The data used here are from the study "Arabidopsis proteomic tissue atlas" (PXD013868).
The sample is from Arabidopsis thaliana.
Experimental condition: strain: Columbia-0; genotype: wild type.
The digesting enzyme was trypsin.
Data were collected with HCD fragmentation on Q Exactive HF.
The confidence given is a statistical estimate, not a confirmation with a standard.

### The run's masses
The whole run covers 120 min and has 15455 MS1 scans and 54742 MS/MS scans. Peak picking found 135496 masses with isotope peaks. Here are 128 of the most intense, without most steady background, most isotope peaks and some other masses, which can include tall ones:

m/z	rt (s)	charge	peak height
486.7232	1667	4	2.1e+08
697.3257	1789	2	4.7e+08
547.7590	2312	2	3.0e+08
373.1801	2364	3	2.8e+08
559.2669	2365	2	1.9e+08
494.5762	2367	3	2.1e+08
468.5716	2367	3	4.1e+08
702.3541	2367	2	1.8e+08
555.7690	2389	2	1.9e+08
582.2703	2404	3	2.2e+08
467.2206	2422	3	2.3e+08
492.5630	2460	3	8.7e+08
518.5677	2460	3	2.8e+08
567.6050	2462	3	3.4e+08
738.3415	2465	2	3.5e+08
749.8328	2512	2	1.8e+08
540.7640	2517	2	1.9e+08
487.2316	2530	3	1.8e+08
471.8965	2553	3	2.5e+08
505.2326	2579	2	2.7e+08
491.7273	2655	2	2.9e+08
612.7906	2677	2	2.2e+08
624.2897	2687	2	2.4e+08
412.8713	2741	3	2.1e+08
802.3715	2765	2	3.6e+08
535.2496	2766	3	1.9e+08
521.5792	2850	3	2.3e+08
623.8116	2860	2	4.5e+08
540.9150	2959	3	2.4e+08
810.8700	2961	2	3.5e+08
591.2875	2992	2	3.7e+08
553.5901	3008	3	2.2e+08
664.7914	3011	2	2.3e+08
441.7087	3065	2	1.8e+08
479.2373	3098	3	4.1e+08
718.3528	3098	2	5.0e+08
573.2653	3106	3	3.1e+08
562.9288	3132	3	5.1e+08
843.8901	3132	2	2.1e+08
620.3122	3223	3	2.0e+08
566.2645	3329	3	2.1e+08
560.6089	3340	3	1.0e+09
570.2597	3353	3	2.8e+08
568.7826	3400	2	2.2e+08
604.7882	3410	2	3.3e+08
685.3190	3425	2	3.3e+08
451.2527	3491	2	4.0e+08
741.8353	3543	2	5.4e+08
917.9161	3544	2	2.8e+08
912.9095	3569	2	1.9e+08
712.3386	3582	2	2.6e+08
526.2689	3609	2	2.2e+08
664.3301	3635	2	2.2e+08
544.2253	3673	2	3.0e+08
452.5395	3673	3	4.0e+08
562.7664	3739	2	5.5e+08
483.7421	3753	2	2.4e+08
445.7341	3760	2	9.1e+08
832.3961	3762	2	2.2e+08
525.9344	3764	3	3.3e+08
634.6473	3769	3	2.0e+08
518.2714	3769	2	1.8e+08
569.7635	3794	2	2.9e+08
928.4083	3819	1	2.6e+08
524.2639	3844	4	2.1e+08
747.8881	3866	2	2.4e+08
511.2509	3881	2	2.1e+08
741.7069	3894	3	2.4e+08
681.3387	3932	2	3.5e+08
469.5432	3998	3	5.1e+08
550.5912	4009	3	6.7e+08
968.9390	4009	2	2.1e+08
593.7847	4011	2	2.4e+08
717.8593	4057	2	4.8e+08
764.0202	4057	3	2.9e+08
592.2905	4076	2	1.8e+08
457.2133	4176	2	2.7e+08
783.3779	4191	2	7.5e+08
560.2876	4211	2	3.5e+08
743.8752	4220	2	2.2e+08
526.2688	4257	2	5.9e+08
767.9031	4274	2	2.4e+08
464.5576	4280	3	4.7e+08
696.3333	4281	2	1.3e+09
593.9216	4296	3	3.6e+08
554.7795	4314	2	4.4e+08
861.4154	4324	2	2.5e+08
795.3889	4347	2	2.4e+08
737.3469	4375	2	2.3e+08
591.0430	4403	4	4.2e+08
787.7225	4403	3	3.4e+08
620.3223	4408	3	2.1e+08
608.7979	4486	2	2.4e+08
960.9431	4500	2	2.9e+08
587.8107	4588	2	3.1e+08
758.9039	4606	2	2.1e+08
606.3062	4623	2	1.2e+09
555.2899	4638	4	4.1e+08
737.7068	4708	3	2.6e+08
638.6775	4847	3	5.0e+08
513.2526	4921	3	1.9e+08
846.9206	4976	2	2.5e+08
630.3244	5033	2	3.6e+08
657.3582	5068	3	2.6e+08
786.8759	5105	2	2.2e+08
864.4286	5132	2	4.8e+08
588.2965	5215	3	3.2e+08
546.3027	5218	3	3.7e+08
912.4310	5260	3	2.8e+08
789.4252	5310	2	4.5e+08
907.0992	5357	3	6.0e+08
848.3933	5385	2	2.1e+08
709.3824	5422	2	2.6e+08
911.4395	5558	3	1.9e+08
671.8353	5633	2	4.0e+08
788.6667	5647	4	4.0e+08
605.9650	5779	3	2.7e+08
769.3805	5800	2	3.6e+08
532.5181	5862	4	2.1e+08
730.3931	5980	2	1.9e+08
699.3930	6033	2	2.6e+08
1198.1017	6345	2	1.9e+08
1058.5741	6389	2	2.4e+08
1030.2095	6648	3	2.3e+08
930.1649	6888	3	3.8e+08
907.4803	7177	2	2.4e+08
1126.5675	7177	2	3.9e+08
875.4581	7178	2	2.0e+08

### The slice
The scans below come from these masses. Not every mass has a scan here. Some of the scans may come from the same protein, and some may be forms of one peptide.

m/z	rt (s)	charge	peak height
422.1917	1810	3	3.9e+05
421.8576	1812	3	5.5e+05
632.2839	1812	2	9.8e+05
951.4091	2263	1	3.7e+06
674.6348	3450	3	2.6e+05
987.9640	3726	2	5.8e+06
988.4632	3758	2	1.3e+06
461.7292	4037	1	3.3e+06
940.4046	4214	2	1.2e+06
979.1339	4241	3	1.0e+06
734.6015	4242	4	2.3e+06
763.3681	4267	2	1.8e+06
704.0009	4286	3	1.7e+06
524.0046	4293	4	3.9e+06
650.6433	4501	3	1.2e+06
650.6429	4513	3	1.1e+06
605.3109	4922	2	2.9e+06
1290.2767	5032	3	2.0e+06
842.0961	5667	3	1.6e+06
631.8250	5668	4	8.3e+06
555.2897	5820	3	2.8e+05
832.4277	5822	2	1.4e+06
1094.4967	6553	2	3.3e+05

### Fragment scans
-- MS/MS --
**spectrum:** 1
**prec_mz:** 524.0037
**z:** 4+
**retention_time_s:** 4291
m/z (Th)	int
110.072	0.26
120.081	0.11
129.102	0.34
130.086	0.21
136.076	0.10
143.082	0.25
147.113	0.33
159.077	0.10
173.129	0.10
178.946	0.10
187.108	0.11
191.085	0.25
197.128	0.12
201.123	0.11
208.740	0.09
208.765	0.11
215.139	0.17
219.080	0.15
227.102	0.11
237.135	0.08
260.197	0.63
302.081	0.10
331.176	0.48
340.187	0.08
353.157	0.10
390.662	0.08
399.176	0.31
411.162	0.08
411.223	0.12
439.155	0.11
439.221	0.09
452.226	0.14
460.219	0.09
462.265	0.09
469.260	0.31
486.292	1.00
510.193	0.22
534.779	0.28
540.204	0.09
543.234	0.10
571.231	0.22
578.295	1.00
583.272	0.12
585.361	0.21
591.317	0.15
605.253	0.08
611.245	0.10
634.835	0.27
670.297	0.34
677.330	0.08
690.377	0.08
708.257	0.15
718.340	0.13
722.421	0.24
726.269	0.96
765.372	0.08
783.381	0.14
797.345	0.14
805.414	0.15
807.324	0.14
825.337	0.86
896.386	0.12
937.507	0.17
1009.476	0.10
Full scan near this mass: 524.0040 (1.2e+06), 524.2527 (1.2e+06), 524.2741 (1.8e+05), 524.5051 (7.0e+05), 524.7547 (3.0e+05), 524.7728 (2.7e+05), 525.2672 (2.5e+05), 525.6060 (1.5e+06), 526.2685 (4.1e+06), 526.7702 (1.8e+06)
Leading candidate: GEDHATDVLSMSQHVPELK
Probability: 99%
Not ruled out: none close
Protein: Endoribonuclease YBEY, chloroplastic (YBEY, Q8L5Z4)
Assigned peaks:
- y4, 486.29
- y10²⁺, 578.30
- b7, 726.27
- b8, 825.34
- y2, 260.20
- y1-H2O, 129.10
- y1, 147.11
- y8²⁺, 469.26
- y9²⁺, 534.78
- y11²⁺, 634.84
- imm H, 110.07
- int(SM-CO), 191.09
- y6, 722.42
- b5, 510.19
- y1-NH3, 130.09
- y5, 585.36
- y8, 937.51
- int(SM), 219.08
- b7-H2O, 708.26
- int(SQHV), 452.23
- b8-H2O, 807.32
- a8, 797.35
- int(VP), 197.13
- b4, 439.16
- int(LS), 201.12
- int(PE), 227.10
- int(LS-CO), 173.13
- b6, 611.25
- a2, 159.08
- int(SQH), 353.16
- int(PEL), 340.19
- a4, 411.16
- int(HV), 237.14

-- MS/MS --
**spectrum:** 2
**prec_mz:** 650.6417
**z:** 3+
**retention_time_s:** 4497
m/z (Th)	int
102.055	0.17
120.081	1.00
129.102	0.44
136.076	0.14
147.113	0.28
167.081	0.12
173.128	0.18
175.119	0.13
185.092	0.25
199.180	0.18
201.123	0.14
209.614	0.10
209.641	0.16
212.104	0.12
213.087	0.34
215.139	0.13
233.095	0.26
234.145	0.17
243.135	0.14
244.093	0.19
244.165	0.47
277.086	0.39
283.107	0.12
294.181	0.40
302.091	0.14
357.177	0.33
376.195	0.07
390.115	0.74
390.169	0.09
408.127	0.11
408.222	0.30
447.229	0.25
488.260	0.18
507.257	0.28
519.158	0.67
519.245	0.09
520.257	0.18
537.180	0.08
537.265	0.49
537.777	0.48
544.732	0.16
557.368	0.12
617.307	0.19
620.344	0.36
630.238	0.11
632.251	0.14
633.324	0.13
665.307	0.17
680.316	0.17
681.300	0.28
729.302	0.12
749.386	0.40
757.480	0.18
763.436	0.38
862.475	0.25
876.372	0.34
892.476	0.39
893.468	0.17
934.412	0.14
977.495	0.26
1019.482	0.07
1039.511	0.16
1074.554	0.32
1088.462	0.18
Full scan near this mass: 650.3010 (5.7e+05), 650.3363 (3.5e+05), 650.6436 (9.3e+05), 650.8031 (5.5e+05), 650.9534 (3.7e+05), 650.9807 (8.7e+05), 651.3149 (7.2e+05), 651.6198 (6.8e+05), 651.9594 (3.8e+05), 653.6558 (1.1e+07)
Leading candidate: FPDKGDDTPDLEIC[+57.0215]LSK
Probability: 99%
Not ruled out: none close
Protein: Protein TRAUCO (TRO, Q9C8J7)
Assigned peaks:
- imm F, 120.08
- y9²⁺, 537.78
- y1-H2O, 129.10
- y6, 749.39
- y5, 620.34
- b8, 876.37
- y9, 1074.55
- y4, 507.26
- y1, 147.11
- y8, 977.50
- y7, 862.48
- b10, 1088.46
- b4, 488.26
- y2, 234.15
- imm E, 102.06
- b10²⁺, 544.73

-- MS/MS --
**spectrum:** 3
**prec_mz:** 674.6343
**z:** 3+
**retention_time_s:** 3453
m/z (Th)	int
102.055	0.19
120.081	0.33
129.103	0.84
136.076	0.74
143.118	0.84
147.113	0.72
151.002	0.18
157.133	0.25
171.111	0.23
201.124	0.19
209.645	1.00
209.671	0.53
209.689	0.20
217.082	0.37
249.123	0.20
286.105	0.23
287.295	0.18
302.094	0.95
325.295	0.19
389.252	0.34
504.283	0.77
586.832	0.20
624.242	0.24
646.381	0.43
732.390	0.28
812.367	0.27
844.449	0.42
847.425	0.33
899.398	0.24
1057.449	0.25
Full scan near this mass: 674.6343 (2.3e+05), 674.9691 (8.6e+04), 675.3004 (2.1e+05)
Leading candidate: AVGSHC[+57.0215]SLSEM[+15.9949]DDLDLTR
Probability: 90%
Not ruled out: none close
Protein: Alkaline/neutral invertase CINV1 (CINV1, Q9LQF2)
Assigned peaks:
- a2, 143.12
- y4, 504.28
- y3, 389.25
- y7, 847.43
- y6, 732.39
- b8, 812.37
- b9, 899.40
- b2, 171.11
- imm E, 102.06

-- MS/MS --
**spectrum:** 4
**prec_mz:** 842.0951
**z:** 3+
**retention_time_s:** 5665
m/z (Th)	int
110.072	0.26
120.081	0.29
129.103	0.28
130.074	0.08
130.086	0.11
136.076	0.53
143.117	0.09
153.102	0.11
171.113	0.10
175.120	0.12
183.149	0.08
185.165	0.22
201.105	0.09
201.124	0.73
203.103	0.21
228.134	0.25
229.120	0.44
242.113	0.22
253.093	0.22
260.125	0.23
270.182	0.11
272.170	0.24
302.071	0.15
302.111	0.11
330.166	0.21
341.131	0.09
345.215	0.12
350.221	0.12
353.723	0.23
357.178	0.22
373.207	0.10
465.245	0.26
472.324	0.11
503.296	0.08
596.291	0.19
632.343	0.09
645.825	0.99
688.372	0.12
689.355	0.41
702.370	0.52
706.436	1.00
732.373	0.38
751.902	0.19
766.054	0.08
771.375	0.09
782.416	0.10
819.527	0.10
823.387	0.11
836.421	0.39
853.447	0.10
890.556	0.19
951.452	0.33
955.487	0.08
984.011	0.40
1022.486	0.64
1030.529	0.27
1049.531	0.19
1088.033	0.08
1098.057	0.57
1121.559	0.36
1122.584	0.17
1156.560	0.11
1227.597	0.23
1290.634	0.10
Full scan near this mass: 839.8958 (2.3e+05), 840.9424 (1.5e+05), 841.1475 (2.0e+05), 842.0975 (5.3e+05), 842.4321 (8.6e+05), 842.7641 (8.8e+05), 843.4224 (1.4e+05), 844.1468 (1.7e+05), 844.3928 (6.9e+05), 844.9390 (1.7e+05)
Leading candidate: VLHDPIRETDNIVADFGESAIGR
Probability: 99%
Not ruled out: none close
Protein: Alkaline/neutral invertase CINV1 (CINV1, Q9LQF2)
Assigned peaks:
- b11²⁺, 645.83
- y10, 1022.49
- b12²⁺, 702.37
- y7, 689.36
- y8, 836.42
- y14²⁺, 732.37
- y11, 1121.56
- y9, 951.45
- imm F, 120.08
- y19²⁺, 1030.53
- imm H, 110.07
- b4, 465.25
- int(NI), 228.13
- int(HD), 253.09
- a2, 185.17
- b13²⁺, 751.90
- y1, 175.12
- b3, 350.22
- y21²⁺, 1156.56
- b11, 1290.63
- int(VA), 171.11
- y6, 632.34
- y21³⁺, 771.38
- int(VA-CO), 143.12
- y5, 503.30
- y20²⁺, 1088.03

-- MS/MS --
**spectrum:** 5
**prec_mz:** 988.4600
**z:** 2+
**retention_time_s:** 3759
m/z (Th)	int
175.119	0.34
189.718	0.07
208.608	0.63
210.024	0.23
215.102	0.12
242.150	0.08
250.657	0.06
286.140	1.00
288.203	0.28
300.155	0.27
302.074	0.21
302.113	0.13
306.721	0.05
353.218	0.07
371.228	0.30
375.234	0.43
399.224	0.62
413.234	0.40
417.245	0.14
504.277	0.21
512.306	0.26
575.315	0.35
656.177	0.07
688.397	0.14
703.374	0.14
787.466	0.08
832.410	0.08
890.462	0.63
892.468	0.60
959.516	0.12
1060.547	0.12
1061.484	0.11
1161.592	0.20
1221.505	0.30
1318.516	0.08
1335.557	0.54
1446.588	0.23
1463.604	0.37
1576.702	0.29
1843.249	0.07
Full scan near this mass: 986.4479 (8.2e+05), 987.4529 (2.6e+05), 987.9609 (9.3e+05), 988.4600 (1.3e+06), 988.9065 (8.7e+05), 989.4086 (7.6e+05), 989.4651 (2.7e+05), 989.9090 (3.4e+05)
Leading candidate: VDALLQNC[+57.0215]NDEQAESLR isolated at M+1
Probability: 99%
Not ruled out: none close
Protein: Protein arginine methyltransferase NDUFAF7 (AXX17_At3g31350, A0A178VC13)
Assigned peaks:
- b3, 286.14
- b4, 399.22
- y11, 1335.56
- y3, 375.23
- y12, 1463.60
- y5, 575.32
- y1, 175.12
- a4, 371.23
- y10, 1221.51
- y13, 1576.70
- y2, 288.20
- int(DAL), 300.16
- b5, 512.31
- y12-NH3, 1446.59
- y4, 504.28
- y6, 703.37
- b2, 215.10
- y9, 1061.48
- y11-NH3, 1318.52
- y7, 832.41
- int(LQ), 242.15

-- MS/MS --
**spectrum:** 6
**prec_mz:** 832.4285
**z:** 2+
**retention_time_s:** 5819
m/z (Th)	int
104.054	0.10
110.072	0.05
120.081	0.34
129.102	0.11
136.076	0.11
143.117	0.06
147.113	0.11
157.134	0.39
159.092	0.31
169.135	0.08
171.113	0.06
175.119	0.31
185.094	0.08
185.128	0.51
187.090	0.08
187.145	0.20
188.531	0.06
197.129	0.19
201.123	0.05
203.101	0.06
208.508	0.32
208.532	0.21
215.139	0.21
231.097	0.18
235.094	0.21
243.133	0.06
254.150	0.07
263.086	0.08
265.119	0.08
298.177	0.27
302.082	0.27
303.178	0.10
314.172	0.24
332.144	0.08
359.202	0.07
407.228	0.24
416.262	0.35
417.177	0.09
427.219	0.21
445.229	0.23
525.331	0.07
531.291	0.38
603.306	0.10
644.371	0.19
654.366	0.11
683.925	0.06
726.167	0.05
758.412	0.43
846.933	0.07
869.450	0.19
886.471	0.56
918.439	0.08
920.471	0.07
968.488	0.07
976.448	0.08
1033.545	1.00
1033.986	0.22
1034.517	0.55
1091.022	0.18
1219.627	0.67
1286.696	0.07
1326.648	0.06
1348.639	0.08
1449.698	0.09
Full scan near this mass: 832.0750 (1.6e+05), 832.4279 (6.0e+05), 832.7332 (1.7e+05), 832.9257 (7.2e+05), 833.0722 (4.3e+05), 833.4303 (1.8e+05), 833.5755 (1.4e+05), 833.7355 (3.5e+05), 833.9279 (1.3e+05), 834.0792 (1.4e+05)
Leading candidate: LTTEWFQNLDLQR
Probability: 99%
Not ruled out: none close
Protein: Probable galacturonosyltransferase 10 (GAUT10, Q9SKT6)
Assigned peaks:
- y8, 1033.55
- y9, 1219.63
- y7, 886.47
- y6, 758.41
- y4, 531.29
- y3, 416.26
- imm F, 120.08
- imm W, 159.09
- y1, 175.12
- b3-H2O, 298.18
- b4, 445.23
- b2, 215.14
- b4-H2O, 427.22
- a2, 187.15
- y7-NH3, 869.45
- y5, 644.37
- b2-H2O, 197.13
- int(TE), 231.10
- y2, 303.18
- int(TEW), 417.18
- y11, 1449.70
- int(TTE), 332.14
- int(TT-H2O), 185.09
- int(TT), 203.10

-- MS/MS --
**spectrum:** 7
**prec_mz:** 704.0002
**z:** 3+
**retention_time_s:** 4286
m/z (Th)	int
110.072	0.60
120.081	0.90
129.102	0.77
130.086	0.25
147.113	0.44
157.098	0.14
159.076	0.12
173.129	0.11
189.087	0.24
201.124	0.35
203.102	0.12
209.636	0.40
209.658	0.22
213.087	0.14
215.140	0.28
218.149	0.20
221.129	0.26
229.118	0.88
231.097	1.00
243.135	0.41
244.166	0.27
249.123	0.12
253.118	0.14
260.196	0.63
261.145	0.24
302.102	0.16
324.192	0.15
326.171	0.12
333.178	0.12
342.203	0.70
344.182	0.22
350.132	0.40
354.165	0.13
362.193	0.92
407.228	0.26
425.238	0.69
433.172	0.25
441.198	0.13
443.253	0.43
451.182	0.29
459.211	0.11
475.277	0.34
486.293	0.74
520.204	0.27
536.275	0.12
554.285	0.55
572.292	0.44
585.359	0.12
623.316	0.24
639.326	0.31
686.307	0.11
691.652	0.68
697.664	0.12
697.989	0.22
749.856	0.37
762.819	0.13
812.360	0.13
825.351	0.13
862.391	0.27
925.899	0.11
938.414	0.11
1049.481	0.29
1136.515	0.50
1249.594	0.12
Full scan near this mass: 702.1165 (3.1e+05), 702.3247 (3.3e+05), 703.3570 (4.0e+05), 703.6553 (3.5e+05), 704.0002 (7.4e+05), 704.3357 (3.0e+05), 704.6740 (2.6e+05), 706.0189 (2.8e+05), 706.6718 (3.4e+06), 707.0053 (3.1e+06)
Leading candidate: GEDHATDVLSM[+15.9949]SQHVPELK isolated at M+1
Probability: 75%
Not ruled out: none close
Protein: Endoribonuclease YBEY, chloroplastic (YBEY, Q8L5Z4), if the peptide is right
Assigned peaks:
- y1-H2O, 129.10
- y4, 486.29
- y2, 260.20
- imm H, 110.07
- y1, 147.11
- y1-NH3, 130.09
- p-NH3³⁺, 697.99
- b3, 302.10
- b8, 825.35
- b14²⁺, 762.82
- b15²⁺, 812.36
- p-H2O³⁺, 697.66
- y5, 585.36
- a2, 159.08
- b9, 938.41

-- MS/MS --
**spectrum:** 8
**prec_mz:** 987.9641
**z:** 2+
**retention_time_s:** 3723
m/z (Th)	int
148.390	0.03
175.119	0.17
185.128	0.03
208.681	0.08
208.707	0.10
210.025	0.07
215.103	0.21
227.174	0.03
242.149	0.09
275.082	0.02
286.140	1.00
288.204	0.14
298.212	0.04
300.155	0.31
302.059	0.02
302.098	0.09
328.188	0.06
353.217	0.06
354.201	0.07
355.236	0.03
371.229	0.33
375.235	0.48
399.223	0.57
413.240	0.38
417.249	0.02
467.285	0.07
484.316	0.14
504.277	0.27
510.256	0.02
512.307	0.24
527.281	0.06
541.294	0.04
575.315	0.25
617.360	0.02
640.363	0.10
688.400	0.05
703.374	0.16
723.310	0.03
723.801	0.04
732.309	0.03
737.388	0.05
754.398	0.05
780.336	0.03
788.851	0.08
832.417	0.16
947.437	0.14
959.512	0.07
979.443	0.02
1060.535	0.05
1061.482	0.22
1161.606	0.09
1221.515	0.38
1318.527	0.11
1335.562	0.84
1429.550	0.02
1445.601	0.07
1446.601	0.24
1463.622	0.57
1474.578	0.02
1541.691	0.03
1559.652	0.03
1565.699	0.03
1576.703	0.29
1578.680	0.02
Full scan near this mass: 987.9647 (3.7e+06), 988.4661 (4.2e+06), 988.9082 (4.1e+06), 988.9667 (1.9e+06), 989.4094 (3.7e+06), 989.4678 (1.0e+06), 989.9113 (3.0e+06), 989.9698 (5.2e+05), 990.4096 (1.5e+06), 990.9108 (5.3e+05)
Leading candidate: VDALLQNC[+57.0215]NDEQAESLR
Probability: 99%
Not ruled out: none close
Protein: Protein arginine methyltransferase NDUFAF7 (AXX17_At3g31350, A0A178VC13)
Assigned peaks:
- b3, 286.14
- y11, 1335.56
- b4, 399.22
- y12, 1463.62
- y3, 375.24
- int(DALL), 413.24
- y10, 1221.52
- a4, 371.23
- int(DAL), 300.16
- y13, 1576.70
- y4, 504.28
- y5, 575.32
- y12-NH3, 1446.60
- b5, 512.31
- y9, 1061.48
- b2, 215.10
- y1, 175.12
- y7, 832.42
- y6, 703.37
- y8, 947.44
- y2, 288.20
- a5, 484.32
- y11-NH3, 1318.53
- b6, 640.36
- int(LQ), 242.15
- y13²⁺, 788.85
- y12-H2O, 1445.60
- b7-NH3, 737.39
- int(ALL), 298.21
- y12-NH3²⁺, 723.80
- y12-H2O²⁺, 723.31
- int(AL), 185.13
- int(LL), 227.17
- y13-NH3²⁺, 780.34
- y12²⁺, 732.31
- int(LLQ), 355.24
- p-NH3²⁺, 979.44
- int(NC[+57.0215]), 275.08

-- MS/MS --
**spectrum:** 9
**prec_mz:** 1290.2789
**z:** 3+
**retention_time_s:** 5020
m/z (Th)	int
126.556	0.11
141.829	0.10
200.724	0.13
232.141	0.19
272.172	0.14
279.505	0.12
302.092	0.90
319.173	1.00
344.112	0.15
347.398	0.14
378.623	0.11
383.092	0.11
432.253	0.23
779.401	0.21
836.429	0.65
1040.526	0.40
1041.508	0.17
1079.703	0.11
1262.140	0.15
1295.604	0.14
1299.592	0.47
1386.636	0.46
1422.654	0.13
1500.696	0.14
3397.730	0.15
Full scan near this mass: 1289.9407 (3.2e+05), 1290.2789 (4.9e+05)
Leading candidate: APETQYQHPEIQADLVTSSGSQLSGSDGFGPSYISGR isolated at M+2
Probability: 85%
Not ruled out: none close
Protein: Protein BLISTER (BLI, Q9LIQ9)
Assigned peaks:
- y3, 319.17
- y8, 836.43
- y13, 1299.59
- y14, 1386.64
- y10, 1040.53
- y4, 432.25
- y7, 779.40
- y2, 232.14
- b12, 1422.65

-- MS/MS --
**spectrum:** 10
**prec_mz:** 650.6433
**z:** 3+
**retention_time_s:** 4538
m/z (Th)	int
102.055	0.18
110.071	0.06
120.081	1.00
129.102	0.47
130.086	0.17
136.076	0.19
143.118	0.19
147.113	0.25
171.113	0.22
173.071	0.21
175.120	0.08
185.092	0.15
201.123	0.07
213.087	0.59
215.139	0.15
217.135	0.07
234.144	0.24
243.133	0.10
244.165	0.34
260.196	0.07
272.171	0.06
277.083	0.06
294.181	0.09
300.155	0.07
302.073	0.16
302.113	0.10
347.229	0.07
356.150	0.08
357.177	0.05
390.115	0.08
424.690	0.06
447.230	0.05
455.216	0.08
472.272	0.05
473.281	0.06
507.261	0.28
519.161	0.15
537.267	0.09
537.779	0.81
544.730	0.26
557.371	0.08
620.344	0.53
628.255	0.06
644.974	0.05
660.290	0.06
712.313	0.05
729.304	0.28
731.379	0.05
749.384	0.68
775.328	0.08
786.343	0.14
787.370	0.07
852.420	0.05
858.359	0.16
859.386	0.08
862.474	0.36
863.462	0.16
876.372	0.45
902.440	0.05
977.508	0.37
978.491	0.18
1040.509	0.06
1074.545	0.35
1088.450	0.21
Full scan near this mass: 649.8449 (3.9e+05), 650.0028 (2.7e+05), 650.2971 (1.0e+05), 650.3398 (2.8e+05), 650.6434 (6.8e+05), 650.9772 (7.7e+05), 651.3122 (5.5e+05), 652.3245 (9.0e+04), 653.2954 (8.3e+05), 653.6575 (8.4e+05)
The same precursor as scan 2. Shared peaks include scan 2's y2, y4, y5, y6, y7, y8, y9 and y9²⁺.
Leading candidate: FPDKGDDTPDLEIC[+57.0215]LSK
Probability: 99%
Not ruled out: none close
Protein: Protein TRAUCO (TRO, Q9C8J7)
Assigned peaks:
- imm F, 120.08
- y9²⁺, 537.78
- y6, 749.38
- int(PD), 213.09
- y5, 620.34
- y1-H2O, 129.10
- b8, 876.37
- y8, 977.51
- y7, 862.47
- y9, 1074.55
- y4, 507.26
- b10²⁺, 544.73
- y1, 147.11
- y2, 234.14
- b10, 1088.45
- imm E, 102.06
- y1-NH3, 130.09
- b8-H2O, 858.36
- int(LE-CO), 215.14
- int(PD-CO), 185.09
- int(LE), 243.13
- int(PDLE), 455.22
- b7, 775.33
- int(LS), 201.12
- y3, 347.23
- y14-NH3²⁺, 787.37
- a2, 217.14
- int(PDKGDD), 628.26
- b6, 660.29
- p-NH3³⁺, 644.97
- y6-H2O, 731.38

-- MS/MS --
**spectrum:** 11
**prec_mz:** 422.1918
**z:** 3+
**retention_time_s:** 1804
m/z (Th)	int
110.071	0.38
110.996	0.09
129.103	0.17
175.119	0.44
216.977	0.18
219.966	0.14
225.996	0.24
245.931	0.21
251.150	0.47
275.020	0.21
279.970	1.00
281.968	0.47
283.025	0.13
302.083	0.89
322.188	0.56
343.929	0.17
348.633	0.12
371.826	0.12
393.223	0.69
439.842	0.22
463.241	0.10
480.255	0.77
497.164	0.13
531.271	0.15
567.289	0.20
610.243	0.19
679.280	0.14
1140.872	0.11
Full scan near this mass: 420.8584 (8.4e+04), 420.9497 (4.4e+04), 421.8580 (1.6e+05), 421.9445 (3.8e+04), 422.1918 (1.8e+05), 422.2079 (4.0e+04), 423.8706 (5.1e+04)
Leading candidate: IHEDDSSSAFR isolated at M+1
Probability: 99%
Not ruled out: none close
Protein: Probable receptor-like protein kinase At1g49730 (At1g49730, Q9FX99)
Assigned peaks:
- y4, 480.26
- y3, 393.22
- y2, 322.19
- b2, 251.15
- y1, 175.12
- imm H, 110.07
- y5, 567.29
- b5, 610.24
- int(HEDD), 497.16

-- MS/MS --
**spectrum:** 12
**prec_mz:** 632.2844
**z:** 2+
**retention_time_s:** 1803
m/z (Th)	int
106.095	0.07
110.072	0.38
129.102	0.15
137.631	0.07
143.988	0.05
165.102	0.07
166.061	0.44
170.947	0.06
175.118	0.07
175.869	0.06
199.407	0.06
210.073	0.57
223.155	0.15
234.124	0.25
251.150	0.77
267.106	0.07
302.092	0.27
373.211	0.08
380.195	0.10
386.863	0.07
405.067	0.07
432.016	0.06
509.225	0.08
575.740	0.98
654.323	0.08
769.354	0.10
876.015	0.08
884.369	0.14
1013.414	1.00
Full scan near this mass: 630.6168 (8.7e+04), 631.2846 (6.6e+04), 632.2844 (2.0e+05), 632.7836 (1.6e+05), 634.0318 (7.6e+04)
Leading candidate: IHEDDSSSAFR
Probability: 99%
Not ruled out: none close
Protein: Probable receptor-like protein kinase At1g49730 (At1g49730, Q9FX99)
Assigned peaks:
- y9, 1013.41
- y10²⁺, 575.74
- b2, 251.15
- imm H, 110.07
- a2, 223.16
- y8, 884.37
- b3, 380.20
- y7, 769.35
- y6, 654.32
- y1, 175.12
- int(HE), 267.11

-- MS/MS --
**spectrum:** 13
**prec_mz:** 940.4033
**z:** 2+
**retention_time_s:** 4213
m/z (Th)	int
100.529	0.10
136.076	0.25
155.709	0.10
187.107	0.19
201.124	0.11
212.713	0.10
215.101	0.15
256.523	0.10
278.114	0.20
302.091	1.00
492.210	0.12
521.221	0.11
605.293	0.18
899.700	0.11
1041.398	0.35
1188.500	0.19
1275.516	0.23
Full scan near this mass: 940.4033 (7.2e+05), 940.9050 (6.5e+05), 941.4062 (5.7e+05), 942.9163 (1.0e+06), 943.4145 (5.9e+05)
Leading candidate: DVYNLSFSNTAM[+15.9949]DDGSK
Probability: 90%
Not ruled out: none close
Protein: Protein BLISTER (BLI, Q9LIQ9)
Assigned peaks:
- imm Y, 136.08
- y12, 1275.52
- int(YN), 278.11
- a2, 187.11
- b5, 605.29
- b2, 215.10
- b4, 492.21
- y5, 521.22
- int(LS), 201.12

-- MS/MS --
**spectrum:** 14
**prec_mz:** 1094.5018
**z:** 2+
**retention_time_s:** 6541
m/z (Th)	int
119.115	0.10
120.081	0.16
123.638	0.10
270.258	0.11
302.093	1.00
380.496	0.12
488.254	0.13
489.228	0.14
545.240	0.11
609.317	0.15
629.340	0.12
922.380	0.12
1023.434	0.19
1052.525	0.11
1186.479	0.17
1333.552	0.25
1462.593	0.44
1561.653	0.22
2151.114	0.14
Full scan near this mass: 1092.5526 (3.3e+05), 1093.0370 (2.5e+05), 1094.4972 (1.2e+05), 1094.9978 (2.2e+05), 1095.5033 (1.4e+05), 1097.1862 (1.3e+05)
Leading candidate: SETPVLVEFYTSWC[+57.0215]GPC[+57.0215]R
Probability: 90%
Not ruled out: none close
Protein: Thioredoxin M3, chloroplastic (GAT1, Q9SEU7)
Assigned peaks:
- y11, 1462.59
- y10, 1333.55
- y12, 1561.65
- y9, 1186.48
- imm F, 120.08
- b6-H2O, 609.32
- y4, 489.23
- y7, 922.38

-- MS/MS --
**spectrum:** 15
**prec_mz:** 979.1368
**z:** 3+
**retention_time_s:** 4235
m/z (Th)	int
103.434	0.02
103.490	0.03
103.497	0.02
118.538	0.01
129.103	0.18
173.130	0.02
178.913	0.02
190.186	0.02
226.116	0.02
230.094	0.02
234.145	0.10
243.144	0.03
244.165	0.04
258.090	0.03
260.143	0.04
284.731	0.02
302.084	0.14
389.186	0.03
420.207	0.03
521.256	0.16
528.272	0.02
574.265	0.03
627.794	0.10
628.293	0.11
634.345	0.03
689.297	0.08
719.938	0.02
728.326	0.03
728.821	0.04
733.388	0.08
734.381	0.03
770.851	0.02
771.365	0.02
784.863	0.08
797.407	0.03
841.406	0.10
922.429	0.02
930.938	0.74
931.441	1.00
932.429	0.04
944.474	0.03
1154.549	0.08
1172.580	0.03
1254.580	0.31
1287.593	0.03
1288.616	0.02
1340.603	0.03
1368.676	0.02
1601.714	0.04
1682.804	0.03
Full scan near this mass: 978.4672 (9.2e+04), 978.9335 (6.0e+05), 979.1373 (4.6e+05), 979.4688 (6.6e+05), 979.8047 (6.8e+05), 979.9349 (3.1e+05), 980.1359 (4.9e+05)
Leading candidate: NKDYGGDKYIN[+0.9840]GEIIPC[+57.0215]TYPTYQPK
Probability: 90%
Not ruled out: none close
Protein: Multiple organellar RNA editing factor 9, chloroplastic (MORF9, Q9LPZ1)
Assigned peaks:
- y10, 1254.58
- y1-H2O, 129.10
- y10²⁺ 13C, 628.29
- b15²⁺, 841.41
- y10²⁺, 627.79
- b14²⁺, 784.86
- b10, 1154.55
- y6, 733.39
- y2, 244.17
- b13²⁺ 13C, 728.82
- b2, 243.14
- b13²⁺, 728.33
- b2-NH3, 226.12

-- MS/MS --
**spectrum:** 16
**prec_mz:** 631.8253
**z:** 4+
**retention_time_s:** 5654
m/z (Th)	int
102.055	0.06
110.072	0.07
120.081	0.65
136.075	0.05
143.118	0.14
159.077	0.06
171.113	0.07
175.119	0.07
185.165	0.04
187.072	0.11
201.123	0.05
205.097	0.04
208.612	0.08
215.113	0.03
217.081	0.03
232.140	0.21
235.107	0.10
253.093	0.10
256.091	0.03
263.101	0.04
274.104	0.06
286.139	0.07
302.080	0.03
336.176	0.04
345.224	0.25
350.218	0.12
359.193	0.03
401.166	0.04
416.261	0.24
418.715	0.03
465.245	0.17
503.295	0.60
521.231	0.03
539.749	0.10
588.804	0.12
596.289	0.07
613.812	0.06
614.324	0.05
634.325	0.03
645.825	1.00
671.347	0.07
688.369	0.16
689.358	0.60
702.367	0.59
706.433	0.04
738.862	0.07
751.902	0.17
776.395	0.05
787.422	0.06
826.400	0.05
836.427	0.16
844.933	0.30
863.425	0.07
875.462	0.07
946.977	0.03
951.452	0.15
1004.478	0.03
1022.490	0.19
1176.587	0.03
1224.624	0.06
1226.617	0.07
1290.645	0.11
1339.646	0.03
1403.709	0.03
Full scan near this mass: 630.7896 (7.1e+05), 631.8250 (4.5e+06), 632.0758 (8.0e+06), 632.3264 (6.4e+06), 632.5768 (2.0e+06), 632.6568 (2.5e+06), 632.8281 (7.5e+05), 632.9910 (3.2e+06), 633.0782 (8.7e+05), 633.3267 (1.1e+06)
Same neutral mass as scan 4, at another charge and at about the same time. Shared peaks include scan 4's b12²⁺, b13²⁺, y1, y5, y7, y8, y9 and y10.
Leading candidate: VLHDPIRETDNIVADFGESAIGR
Probability: 99%
Not ruled out: none close
Protein: Alkaline/neutral invertase CINV1 (CINV1, Q9LQF2)
Assigned peaks:
- b11²⁺, 645.83
- imm F, 120.08
- y7, 689.36
- y5, 503.30
- b12²⁺, 702.37
- b15²⁺, 844.93
- y3, 345.22
- y4, 416.26
- y2, 232.14
- y10, 1022.49
- b4, 465.25
- b13²⁺, 751.90
- y8, 836.43
- y9, 951.45
- int(VA-CO), 143.12
- b10²⁺, 588.80
- b3, 350.22
- int(AD), 187.07
- b11, 1290.65
- int(DF-CO), 235.11
- int(HD), 253.09
- y1, 175.12
- int(VAD), 286.14
- imm H, 110.07
- int(VA), 171.11
- y7-H2O, 671.35
- int(GES), 274.10
- int(SA), 159.08
- imm E, 102.06
- b14²⁺, 787.42
- y6-H2O, 614.32
- int(DF), 263.10
- a2, 185.17
- int(FG), 205.10
- y7-H2O²⁺, 336.18
- b17²⁺, 946.98
- y8²⁺, 418.72
- y10-H2O, 1004.48
- y2-NH3, 215.11
- int(TD), 217.08
- int(GES-H2O), 256.09

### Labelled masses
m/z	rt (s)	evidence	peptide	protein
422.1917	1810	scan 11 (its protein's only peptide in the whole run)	IHEDDSSSAFR isolated at M+1	At1g49730 (rests on one peptide)
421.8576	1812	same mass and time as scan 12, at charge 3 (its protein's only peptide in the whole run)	IHEDDSSSAFR	At1g49730 (rests on one peptide)
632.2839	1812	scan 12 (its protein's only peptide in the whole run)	IHEDDSSSAFR	At1g49730 (rests on one peptide)
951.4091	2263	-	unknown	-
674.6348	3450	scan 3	AVGSHC[+57.0215]SLSEM[+15.9949]DDLDLTR	CINV1
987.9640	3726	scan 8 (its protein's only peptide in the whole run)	VDALLQNC[+57.0215]NDEQAESLR	Protein arginine methyltransferase NDUFAF7 (A0A178VC13) (rests on one peptide)
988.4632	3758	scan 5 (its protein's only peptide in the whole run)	VDALLQNC[+57.0215]NDEQAESLR isolated at M+1	Protein arginine methyltransferase NDUFAF7 (A0A178VC13) (rests on one peptide)
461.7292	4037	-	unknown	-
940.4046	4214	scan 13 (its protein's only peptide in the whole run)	DVYNLSFSNTAM[+15.9949]DDGSK	BLI (rests on one peptide)
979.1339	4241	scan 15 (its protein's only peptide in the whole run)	NKDYGGDKYIN[+0.9840]GEIIPC[+57.0215]TYPTYQPK	MORF9 (rests on one peptide)
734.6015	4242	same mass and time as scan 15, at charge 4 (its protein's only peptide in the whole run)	NKDYGGDKYIN[+0.9840]GEIIPC[+57.0215]TYPTYQPK	MORF9 (rests on one peptide)
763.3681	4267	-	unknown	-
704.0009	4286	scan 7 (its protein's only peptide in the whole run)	GEDHATDVLSM[+15.9949]SQHVPELK isolated at M+1 (uncertain)	YBEY, if the peptide is right (rests on one peptide)
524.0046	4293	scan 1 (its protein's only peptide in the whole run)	GEDHATDVLSMSQHVPELK	YBEY (rests on one peptide)
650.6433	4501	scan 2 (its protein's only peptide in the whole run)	FPDKGDDTPDLEIC[+57.0215]LSK	TRO (rests on one peptide)
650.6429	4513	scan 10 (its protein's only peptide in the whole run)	FPDKGDDTPDLEIC[+57.0215]LSK	TRO (rests on one peptide)
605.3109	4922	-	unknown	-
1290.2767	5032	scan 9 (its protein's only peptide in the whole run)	APETQYQHPEIQADLVTSSGSQLSGSDGFGPSYISGR isolated at M+2	BLI (rests on one peptide)
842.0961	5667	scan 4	VLHDPIRETDNIVADFGESAIGR	CINV1
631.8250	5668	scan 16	VLHDPIRETDNIVADFGESAIGR	CINV1
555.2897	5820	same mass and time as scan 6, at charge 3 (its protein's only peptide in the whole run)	LTTEWFQNLDLQR	GAUT10 (rests on one peptide)
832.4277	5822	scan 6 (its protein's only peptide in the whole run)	LTTEWFQNLDLQR	GAUT10 (rests on one peptide)
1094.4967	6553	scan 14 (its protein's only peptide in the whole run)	SETPVLVEFYTSWC[+57.0215]GPC[+57.0215]R	GAT1 (rests on one peptide)

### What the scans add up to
- Scans 3, 4 and 16: 2 peptides of Alkaline/neutral invertase CINV1 (CINV1, Q9LQF2). These scans cover residues 8-25 and 177-199 of its 551 residues.
- Scans 9 and 13: 2 peptides of Protein BLISTER (BLI, Q9LIQ9). These scans cover residues 79-95 and 273-309 of its 714 residues.